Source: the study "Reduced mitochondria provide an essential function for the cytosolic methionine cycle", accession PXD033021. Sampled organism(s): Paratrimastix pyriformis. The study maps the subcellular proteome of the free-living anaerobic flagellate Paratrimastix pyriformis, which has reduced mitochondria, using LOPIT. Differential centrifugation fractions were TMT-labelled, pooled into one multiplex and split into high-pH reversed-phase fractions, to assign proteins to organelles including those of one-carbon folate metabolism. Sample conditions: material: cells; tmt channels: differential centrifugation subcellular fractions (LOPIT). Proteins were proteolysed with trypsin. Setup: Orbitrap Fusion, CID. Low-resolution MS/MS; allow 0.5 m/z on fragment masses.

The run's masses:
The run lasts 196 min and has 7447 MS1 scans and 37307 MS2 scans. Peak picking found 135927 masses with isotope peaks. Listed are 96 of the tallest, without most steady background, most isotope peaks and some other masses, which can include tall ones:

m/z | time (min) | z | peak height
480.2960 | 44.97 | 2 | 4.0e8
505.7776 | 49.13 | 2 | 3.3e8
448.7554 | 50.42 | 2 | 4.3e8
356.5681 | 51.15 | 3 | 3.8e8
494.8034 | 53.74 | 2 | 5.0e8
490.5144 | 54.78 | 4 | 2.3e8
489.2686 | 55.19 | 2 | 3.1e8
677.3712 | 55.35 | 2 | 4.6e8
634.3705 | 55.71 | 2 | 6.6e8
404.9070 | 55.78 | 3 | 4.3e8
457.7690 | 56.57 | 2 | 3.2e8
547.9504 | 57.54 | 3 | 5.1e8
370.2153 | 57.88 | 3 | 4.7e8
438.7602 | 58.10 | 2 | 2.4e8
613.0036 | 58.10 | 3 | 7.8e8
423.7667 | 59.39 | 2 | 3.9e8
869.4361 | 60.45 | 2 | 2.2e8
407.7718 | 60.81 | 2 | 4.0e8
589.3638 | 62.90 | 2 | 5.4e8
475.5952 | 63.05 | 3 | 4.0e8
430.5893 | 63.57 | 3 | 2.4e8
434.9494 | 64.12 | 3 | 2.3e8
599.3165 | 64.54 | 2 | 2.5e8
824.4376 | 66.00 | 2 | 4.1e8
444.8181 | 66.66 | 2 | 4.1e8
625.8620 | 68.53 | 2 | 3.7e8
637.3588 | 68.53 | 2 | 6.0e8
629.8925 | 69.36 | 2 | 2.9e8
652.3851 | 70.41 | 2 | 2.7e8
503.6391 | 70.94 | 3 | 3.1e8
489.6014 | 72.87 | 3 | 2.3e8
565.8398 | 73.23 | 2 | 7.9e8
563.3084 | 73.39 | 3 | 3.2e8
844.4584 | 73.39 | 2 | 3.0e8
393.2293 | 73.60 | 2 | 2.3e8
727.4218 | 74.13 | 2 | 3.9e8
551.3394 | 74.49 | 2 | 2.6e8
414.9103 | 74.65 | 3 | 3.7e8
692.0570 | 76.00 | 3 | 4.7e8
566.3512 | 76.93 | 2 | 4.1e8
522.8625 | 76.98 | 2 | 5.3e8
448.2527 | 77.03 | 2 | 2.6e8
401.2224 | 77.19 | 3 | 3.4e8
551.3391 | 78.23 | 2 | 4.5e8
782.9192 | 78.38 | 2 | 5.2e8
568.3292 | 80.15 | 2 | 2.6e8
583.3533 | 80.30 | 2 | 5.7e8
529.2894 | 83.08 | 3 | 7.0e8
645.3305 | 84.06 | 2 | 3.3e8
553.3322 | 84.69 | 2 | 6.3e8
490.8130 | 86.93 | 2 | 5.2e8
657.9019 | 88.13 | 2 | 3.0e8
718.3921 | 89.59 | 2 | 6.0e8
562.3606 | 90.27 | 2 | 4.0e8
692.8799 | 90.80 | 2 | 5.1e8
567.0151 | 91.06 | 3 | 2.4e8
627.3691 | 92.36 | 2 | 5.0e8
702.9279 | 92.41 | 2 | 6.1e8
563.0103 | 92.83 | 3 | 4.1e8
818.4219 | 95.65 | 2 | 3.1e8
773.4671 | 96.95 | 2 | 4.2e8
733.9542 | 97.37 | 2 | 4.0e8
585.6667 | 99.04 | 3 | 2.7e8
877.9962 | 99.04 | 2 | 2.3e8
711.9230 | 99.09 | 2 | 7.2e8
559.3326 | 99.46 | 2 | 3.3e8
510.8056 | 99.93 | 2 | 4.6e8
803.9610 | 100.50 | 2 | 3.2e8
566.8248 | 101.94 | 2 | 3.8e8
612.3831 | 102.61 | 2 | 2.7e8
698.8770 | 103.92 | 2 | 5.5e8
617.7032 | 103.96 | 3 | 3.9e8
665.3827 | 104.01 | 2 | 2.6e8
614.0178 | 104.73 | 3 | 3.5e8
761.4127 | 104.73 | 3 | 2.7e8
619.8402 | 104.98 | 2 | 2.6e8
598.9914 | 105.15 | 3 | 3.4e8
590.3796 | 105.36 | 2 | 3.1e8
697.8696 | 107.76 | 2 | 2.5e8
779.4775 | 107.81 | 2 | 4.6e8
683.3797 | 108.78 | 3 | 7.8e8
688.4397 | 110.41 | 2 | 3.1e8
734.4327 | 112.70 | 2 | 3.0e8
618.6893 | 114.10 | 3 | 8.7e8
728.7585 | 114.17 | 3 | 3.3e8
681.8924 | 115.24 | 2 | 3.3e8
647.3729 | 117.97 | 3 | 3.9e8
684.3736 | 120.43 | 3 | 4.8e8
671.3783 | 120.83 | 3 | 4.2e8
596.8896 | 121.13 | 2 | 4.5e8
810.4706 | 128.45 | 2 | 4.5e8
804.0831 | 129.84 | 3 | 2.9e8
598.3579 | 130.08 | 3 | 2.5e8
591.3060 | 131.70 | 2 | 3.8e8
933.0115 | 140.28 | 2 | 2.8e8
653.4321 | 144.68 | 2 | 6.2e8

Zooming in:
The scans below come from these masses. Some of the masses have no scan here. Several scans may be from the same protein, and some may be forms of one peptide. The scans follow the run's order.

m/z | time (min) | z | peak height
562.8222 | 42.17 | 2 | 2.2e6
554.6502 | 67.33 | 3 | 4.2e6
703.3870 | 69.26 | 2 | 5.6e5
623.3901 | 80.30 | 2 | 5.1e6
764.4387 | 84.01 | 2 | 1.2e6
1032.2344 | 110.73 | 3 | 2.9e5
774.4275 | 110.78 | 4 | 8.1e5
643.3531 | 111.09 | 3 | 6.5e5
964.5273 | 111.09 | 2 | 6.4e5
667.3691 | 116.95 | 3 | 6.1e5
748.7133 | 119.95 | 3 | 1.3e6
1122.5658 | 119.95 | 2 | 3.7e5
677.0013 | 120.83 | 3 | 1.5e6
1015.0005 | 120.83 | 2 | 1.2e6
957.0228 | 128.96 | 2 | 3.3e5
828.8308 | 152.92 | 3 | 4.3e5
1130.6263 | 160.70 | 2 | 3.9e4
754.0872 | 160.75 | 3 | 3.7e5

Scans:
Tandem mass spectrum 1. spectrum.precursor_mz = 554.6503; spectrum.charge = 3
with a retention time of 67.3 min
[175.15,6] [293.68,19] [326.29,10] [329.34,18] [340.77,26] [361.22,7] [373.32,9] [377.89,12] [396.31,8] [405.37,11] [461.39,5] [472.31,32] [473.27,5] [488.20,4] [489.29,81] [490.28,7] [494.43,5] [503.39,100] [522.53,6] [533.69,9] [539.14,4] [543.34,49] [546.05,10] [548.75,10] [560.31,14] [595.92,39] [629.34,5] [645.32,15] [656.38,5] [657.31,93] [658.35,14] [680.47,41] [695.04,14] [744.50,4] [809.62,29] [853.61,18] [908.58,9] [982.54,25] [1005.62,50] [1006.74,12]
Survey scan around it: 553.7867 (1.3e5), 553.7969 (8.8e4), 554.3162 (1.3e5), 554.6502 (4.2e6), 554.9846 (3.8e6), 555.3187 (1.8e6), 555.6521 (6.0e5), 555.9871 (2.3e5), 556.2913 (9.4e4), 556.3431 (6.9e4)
Match: (+229.16)-MQPAPVEHAVVVR
Confidence: 0.99
From: Ribosome production factor 1 (PAPYR_6219, A0ABQ8UI52)
Fragment assignments:
ion	m/z
y1	175.15
y3	373.32
y4	472.31
y5	543.34
y6	680.47
y6²⁺	340.77
y7	809.62
y7²⁺	405.37
y8	908.58
y9	1005.62
y9²⁺	503.39
y10²⁺	539.14
b1	361.22
b2	489.29
b3²⁺	293.68
b4	657.31
b4²⁺	329.34
b5²⁺	377.89
b6	853.61
b7	982.54
b8²⁺	560.31
b9²⁺	595.92
b10²⁺	645.32
b11²⁺	695.04
b12²⁺	744.50
y7-H2O²⁺	396.31
y9-H2O²⁺	494.43
a2	461.39
a4	629.34
prec-H2O³⁺	548.75
y4 13C	473.27
b2 13C	490.28
b4 13C	658.35
y9 13C	1006.74

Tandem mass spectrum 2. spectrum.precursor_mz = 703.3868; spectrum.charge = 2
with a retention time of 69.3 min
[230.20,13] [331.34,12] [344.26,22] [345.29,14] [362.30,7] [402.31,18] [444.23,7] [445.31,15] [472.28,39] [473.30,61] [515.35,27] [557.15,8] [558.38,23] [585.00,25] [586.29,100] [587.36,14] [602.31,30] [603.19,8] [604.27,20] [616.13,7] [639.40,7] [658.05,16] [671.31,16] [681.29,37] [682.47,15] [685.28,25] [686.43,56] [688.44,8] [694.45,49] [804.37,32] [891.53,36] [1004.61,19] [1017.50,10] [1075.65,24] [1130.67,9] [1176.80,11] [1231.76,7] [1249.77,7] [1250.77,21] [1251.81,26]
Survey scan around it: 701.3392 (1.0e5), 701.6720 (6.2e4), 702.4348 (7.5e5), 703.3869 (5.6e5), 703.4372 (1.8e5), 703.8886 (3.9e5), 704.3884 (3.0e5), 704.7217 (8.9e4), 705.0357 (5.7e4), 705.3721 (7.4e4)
Match: (+229.16)-TALSPC(+57.02)GTITR
Confidence: 0.99
From: Ribosome production factor 1 (PAPYR_6219, A0ABQ8UI52)
Fragment assignments:
ion	m/z
y7	804.37
y8	891.53
y9	1004.61
y10	1075.65
b1	331.34
b2	402.31
b3	515.35
b4	602.31
b8	1017.50
b9	1130.67
b10	1231.76
y4-NH3	473.30
prec-H2O²⁺	694.45
b4 13C	603.19

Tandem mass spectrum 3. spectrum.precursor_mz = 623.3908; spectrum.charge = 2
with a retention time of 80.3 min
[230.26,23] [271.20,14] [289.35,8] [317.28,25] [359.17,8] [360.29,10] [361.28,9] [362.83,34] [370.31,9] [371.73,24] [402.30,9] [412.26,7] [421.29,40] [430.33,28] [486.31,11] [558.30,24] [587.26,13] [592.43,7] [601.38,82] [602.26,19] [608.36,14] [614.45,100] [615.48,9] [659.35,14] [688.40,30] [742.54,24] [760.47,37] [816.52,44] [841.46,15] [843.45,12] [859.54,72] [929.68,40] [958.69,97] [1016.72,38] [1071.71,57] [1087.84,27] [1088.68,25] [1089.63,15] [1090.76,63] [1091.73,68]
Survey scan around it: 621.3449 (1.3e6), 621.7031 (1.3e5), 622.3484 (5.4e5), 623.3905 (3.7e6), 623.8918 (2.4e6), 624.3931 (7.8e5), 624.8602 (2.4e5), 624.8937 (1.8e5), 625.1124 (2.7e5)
Match: (+229.16)-SLQTTVVIR
Confidence: 0.99
From: Ribosome production factor 1 (PAPYR_6219, A0ABQ8UI52)
Fragment assignments:
ion	m/z
y4	486.31
y6	688.40
y7	816.52
y8	929.68
b1	317.28
b2	430.33
b3	558.30
b4	659.35
b5	760.47
b6	859.54
b7	958.69
b8	1071.71
y2-NH3	271.20
y3-NH3	370.31
b2-H2O	412.26
b5-H2O	742.54
b6-H2O	841.46
a1	289.35
a2	402.30
prec-H2O²⁺	614.45

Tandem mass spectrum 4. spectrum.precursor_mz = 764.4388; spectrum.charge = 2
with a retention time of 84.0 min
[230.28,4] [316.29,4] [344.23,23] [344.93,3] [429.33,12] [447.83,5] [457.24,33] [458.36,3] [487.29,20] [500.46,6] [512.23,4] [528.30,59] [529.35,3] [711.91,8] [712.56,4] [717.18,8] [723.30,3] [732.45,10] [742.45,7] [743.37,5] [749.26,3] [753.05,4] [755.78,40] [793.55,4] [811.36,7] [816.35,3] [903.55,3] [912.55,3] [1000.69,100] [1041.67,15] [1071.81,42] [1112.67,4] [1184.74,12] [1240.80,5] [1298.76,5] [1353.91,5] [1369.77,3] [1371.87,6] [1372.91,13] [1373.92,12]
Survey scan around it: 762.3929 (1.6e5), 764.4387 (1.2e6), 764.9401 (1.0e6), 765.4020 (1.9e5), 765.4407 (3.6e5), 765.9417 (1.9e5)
Match: (+229.16)-NLAPSVTEAQLR
Confidence: 0.99
From: Ribosome production factor 1 (PAPYR_6219, A0ABQ8UI52)
Fragment assignments:
ion	m/z
y4	487.29
y6	717.18
y7	816.35
y8	903.55
y9	1000.69
y10	1071.81
y11	1184.74
b1	344.23
b2	457.24
b3	528.30
b5	712.56
b6	811.36
b7	912.55
b8	1041.67
b9	1112.67
b10	1240.80
b11	1353.91
b6-H2O	793.55
a1	316.29
a2	429.33
a3	500.46
prec-H2O²⁺	755.78
b2 13C	458.36
b3 13C	529.35

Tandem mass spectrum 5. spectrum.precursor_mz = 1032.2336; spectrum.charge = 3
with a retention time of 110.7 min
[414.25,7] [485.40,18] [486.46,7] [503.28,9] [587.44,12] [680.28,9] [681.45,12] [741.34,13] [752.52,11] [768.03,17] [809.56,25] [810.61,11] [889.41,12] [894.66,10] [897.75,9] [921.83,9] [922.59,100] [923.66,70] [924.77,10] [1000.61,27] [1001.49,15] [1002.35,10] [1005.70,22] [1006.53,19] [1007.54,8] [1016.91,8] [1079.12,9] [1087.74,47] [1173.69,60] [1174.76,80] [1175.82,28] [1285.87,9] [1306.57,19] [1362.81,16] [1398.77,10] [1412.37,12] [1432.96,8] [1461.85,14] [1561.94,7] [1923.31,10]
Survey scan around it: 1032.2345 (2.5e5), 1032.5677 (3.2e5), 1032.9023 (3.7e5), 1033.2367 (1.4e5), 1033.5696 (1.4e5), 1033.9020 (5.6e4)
Match: (+229.16)-AIAPVAGIPQQQMQMQPAPVEHAVVVR
Confidence: 0.90
From: Ribosome production factor 1 (PAPYR_6219, A0ABQ8UI52)
Fragment assignments:
ion	m/z
y9	1005.70
y9²⁺	503.28
y11	1173.69
y11²⁺	587.44
y13	1432.96
b2	414.25
b3	485.40
b5	681.45
b6	752.52
b8	922.59
b13²⁺	768.03
b15²⁺	897.75
b7 or y7	809.56
a8 or y25³⁺	894.66
b3 13C	486.46
b8 13C	923.66

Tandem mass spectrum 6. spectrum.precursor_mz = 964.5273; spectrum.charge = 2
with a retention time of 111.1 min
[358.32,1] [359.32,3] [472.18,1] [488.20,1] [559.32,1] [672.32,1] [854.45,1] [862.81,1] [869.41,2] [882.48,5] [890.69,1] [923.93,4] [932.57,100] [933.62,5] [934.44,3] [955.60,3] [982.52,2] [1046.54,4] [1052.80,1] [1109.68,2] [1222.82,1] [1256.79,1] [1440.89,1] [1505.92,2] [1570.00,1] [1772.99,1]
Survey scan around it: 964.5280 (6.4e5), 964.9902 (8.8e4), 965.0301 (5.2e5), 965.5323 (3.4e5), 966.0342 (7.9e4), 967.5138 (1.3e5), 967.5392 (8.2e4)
Match: (+229.16)-QNSM(+15.99)LGGLPIAIEPSR
Confidence: 0.99
From: Ribosome production factor 1 (PAPYR_6219, A0ABQ8UI52)
Fragment assignments:
ion	m/z
y3	359.32
y8	882.48
b1	358.32
b8	1046.54
b10	1256.79
b12	1440.89
b13	1570.00
prec-H2O²⁺	955.60

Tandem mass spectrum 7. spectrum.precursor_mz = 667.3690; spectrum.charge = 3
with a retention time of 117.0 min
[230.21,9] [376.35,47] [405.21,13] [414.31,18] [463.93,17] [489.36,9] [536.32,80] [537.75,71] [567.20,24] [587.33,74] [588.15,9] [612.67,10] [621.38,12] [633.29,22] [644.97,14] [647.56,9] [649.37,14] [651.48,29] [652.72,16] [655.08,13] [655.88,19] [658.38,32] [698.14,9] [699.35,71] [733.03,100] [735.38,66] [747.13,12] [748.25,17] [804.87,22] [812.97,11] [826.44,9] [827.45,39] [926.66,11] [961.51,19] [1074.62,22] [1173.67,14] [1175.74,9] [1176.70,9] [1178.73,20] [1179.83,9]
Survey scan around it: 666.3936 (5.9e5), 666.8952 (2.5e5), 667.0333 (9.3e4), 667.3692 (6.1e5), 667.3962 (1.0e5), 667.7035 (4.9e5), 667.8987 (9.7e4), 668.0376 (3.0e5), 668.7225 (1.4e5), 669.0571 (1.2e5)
Match: (+229.16)-QYTIPEIVQYC(+57.02)K(+229.16)
Confidence: 0.99
From: Ribosome production factor 1 (PAPYR_6219, A0ABQ8UI52)
Fragment assignments:
ion	m/z
y1	376.35
y2	536.32
y3	699.35
y4	827.45
y4²⁺	414.31
y5²⁺	463.93
y8²⁺	633.29
b4	735.38
b6	961.51
b7	1074.62
b7²⁺	537.75
b8	1173.67
b8²⁺	587.33
b9²⁺	651.48
b10²⁺	733.03
b11²⁺ or y11-H2O²⁺	812.97

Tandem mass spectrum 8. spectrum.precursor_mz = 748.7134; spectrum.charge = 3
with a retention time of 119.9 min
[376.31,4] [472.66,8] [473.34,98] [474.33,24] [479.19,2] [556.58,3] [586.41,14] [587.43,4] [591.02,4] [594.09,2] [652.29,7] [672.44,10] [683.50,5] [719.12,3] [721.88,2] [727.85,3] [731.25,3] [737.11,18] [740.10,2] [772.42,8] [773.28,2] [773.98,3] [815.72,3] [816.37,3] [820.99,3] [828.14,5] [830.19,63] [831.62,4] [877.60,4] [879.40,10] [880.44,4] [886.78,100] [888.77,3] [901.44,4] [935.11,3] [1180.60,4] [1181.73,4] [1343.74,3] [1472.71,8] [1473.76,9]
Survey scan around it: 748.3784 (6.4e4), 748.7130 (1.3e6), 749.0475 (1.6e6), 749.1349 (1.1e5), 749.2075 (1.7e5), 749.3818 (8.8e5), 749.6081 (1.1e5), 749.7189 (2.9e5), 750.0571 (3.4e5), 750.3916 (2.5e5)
Match: (+229.16)-GSYDVQN(+0.98)GEYEWLPK(+229.16)
Confidence: 0.90
Not ruled out: (+229.16)-GSYDVQ(+0.98)NGEYEWLPK(+229.16) (0.05)
The peaks do not settle the modification site.
From: Ribosome production factor 1 (PAPYR_6219, A0ABQ8UI52)
Fragment assignments, taking the likeliest candidate:
ion	m/z
y1	376.31
y2	473.34
y3	586.41
y4	772.42
y5	901.44
y9²⁺	683.50
b4	652.29
b6	879.40
b9	1180.60
b10	1343.74
b10²⁺	672.44
b11	1472.71
b11²⁺	737.11
b12²⁺	830.19
b13²⁺	886.78
b14²⁺	935.11
b11-H2O²⁺	727.85
b12-H2O²⁺	820.99
b13-H2O²⁺	877.60
y2 13C	474.33
y3 13C	587.43
y4 13C	773.28
b6 13C	880.44

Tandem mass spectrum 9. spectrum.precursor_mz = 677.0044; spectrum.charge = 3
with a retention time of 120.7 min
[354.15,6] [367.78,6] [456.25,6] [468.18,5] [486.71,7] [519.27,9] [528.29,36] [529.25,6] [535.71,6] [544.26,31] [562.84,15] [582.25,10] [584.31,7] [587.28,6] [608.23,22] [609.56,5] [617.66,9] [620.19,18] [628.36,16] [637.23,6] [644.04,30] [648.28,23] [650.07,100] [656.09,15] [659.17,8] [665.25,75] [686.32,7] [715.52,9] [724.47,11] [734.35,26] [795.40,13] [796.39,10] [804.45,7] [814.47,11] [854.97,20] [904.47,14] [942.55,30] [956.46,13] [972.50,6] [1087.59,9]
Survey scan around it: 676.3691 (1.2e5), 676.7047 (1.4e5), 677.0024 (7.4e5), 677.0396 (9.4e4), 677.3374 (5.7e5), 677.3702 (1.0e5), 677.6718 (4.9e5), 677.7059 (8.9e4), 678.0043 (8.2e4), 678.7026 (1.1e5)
Match: (+229.16)-LFASM(+15.99)FPQQPEFEGR
Confidence: 0.90
From: Ribosome production factor 1 (PAPYR_6219, A0ABQ8UI52)
Fragment assignments:
ion	m/z
y5	637.23
y6	734.35
y6²⁺	367.78
y9	1087.59
y9²⁺	544.26
y10²⁺	617.66
b5	795.40
b6	942.55
b8²⁺	584.31
y5-NH3	620.19
y8-H2O	972.50
y8-H2O²⁺	486.71
b4 or b9²⁺	648.28

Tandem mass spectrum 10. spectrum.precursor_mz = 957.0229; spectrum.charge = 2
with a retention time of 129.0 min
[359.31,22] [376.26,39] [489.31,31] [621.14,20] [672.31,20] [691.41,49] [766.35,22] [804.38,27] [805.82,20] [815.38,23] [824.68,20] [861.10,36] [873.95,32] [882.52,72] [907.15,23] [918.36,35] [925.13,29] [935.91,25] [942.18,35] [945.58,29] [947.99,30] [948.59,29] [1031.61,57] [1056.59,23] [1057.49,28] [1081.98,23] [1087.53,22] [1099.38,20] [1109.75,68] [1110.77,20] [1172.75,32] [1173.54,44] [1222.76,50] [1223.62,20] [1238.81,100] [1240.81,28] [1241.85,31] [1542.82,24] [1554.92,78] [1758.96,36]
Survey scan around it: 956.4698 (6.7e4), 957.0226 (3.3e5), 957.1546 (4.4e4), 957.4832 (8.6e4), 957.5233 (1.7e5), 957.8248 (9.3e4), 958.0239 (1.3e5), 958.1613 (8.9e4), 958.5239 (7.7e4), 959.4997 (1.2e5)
Relative to scan 6, this peptide measures about 15.01 Da lighter. The peaks in common include scan 6's y3 and y8. Shifted by that mass: scan 6's b8 to 1031.61, b10 to 1241.85, b13 to 1554.92.
Match: (+229.16)-QN(+0.98)SMLGGLPIAIEPSR
Confidence: 0.70
Not ruled out: (+229.16)-Q(+0.98)NSMLGGLPIAIEPSR (0.15); other (0.15)
The peaks do not settle the modification site.
From: Ribosome production factor 1 (PAPYR_6219, A0ABQ8UI52)
Fragment assignments, taking the likeliest candidate:
ion	m/z
y3	359.31
y6	672.31
y8	882.52
y11	1109.75
y12	1222.76
b4	691.41
b5	804.38
b7	918.36
b8	1031.61
b10	1241.85
b13	1554.92
prec-H2O²⁺	947.99
y11 13C	1110.77
y12 13C	1223.62

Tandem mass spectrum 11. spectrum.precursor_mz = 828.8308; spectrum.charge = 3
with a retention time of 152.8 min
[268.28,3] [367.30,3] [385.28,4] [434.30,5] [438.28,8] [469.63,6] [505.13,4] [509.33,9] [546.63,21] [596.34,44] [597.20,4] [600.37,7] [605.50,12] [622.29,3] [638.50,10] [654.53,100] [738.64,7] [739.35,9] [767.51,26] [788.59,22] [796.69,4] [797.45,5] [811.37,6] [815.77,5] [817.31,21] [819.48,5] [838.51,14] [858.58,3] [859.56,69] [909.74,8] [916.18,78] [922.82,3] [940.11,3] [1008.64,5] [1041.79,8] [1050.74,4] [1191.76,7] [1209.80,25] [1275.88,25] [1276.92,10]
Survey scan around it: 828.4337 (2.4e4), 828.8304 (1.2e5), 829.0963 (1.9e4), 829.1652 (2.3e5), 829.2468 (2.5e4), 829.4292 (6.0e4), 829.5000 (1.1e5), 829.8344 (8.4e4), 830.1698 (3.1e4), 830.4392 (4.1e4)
Match: (+229.16)-AQ(+0.98)AVPVAAATVPAVVAALPTAPLR
Confidence: 0.85
Not ruled out: other (0.15)
From: Ribosome production factor 1 (PAPYR_6219, A0ABQ8UI52)
Fragment assignments:
ion	m/z
y3	385.28
y6	654.53
y7	767.51
y8	838.51
y9	909.74
y10	1008.64
y13	1275.88
y13²⁺	638.50
y15²⁺	738.64
b4	600.37
b6	796.69
b7²⁺	434.30
b11	1209.80
b11²⁺	605.50
b14²⁺	739.35
b15²⁺	788.59
b17²⁺	859.56
b18²⁺	916.18
b21²⁺	1050.74
y3-H2O	367.30
y4-H2O	438.28
b11-H2O	1191.76
b21-H2O²⁺	1041.79
y13 13C	1276.92

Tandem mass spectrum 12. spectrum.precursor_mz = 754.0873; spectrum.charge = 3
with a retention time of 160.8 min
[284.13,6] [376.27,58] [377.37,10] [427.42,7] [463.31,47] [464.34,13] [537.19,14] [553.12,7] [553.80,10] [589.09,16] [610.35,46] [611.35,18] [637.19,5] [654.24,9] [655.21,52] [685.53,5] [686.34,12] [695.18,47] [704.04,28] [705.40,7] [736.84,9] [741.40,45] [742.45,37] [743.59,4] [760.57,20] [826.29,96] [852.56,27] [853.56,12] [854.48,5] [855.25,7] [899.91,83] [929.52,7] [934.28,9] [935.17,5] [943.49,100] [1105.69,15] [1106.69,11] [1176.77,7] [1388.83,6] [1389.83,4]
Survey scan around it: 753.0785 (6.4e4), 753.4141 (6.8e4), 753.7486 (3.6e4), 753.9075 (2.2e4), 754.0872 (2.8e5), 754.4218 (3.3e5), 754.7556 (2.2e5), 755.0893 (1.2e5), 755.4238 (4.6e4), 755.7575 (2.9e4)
Match: (+229.16)-LFFNTPGVAETIMFSK(+229.16)
Confidence: 0.99
From: Ribosome production factor 1 (PAPYR_6219, A0ABQ8UI52)
Fragment assignments:
ion	m/z
y1	376.27
y2	463.31
y3	610.35
y4	741.40
b5	852.56
b8	1105.69
b8²⁺	553.80
b9	1176.77
b9²⁺	589.09
b11²⁺	704.04
b12²⁺	760.57
b13²⁺	826.29
b14²⁺	899.91
b15²⁺	943.49
b11-H2O	1388.83
b11-H2O²⁺	695.18
b15-H2O²⁺	934.28
y1 13C	377.37
y2 13C	464.34
y3 13C	611.35
b5 13C	853.56
b8 13C	1106.69
b11-H2O 13C	1389.83

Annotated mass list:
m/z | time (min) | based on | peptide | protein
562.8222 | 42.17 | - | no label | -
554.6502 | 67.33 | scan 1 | (+229.16)-MQPAPVEHAVVVR | Ribosome production factor 1 (A0ABQ8UI52)
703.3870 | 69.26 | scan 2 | (+229.16)-TALSPC(+57.02)GTITR | Ribosome production factor 1 (A0ABQ8UI52)
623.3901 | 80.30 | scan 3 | (+229.16)-SLQTTVVIR | Ribosome production factor 1 (A0ABQ8UI52)
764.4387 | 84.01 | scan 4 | (+229.16)-NLAPSVTEAQLR | Ribosome production factor 1 (A0ABQ8UI52)
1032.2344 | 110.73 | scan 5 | (+229.16)-AIAPVAGIPQQQMQMQPAPVEHAVVVR | Ribosome production factor 1 (A0ABQ8UI52)
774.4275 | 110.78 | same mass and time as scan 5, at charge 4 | (+229.16)-AIAPVAGIPQQQMQMQPAPVEHAVVVR | Ribosome production factor 1 (A0ABQ8UI52)
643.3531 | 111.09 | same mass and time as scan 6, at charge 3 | (+229.16)-QNSM(+15.99)LGGLPIAIEPSR | Ribosome production factor 1 (A0ABQ8UI52)
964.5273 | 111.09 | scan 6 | (+229.16)-QNSM(+15.99)LGGLPIAIEPSR | Ribosome production factor 1 (A0ABQ8UI52)
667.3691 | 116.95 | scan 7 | (+229.16)-QYTIPEIVQYC(+57.02)K(+229.16) | Ribosome production factor 1 (A0ABQ8UI52)
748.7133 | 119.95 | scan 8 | (+229.16)-GSYDVQN(+0.98)GEYEWLPK(+229.16) (site uncertain) | Ribosome production factor 1 (A0ABQ8UI52)
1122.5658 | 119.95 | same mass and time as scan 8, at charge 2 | (+229.16)-GSYDVQN(+0.98)GEYEWLPK(+229.16) (site uncertain) | Ribosome production factor 1 (A0ABQ8UI52)
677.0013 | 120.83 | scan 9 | (+229.16)-LFASM(+15.99)FPQQPEFEGR | Ribosome production factor 1 (A0ABQ8UI52)
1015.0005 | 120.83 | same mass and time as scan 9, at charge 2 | (+229.16)-LFASM(+15.99)FPQQPEFEGR | Ribosome production factor 1 (A0ABQ8UI52)
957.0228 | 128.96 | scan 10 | (+229.16)-QN(+0.98)SMLGGLPIAIEPSR (site uncertain) | Ribosome production factor 1 (A0ABQ8UI52)
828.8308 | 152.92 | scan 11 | (+229.16)-AQ(+0.98)AVPVAAATVPAVVAALPTAPLR | Ribosome production factor 1 (A0ABQ8UI52)
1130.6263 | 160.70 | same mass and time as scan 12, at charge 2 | (+229.16)-LFFNTPGVAETIMFSK(+229.16) | Ribosome production factor 1 (A0ABQ8UI52)
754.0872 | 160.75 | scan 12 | (+229.16)-LFFNTPGVAETIMFSK(+229.16) | Ribosome production factor 1 (A0ABQ8UI52)

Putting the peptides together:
- Scans 1, 2, 3, 4, 5, 6, 7, 8, 9, 10, 11 and 12: 11 peptides of Ribosome production factor 1 (PAPYR_6219, A0ABQ8UI52). These scans cover residues 116-127, 202-216, 262-276, 291-302, 331-362, 368-376, 498-524, 540-550 and 637-660 of its 1488 residues.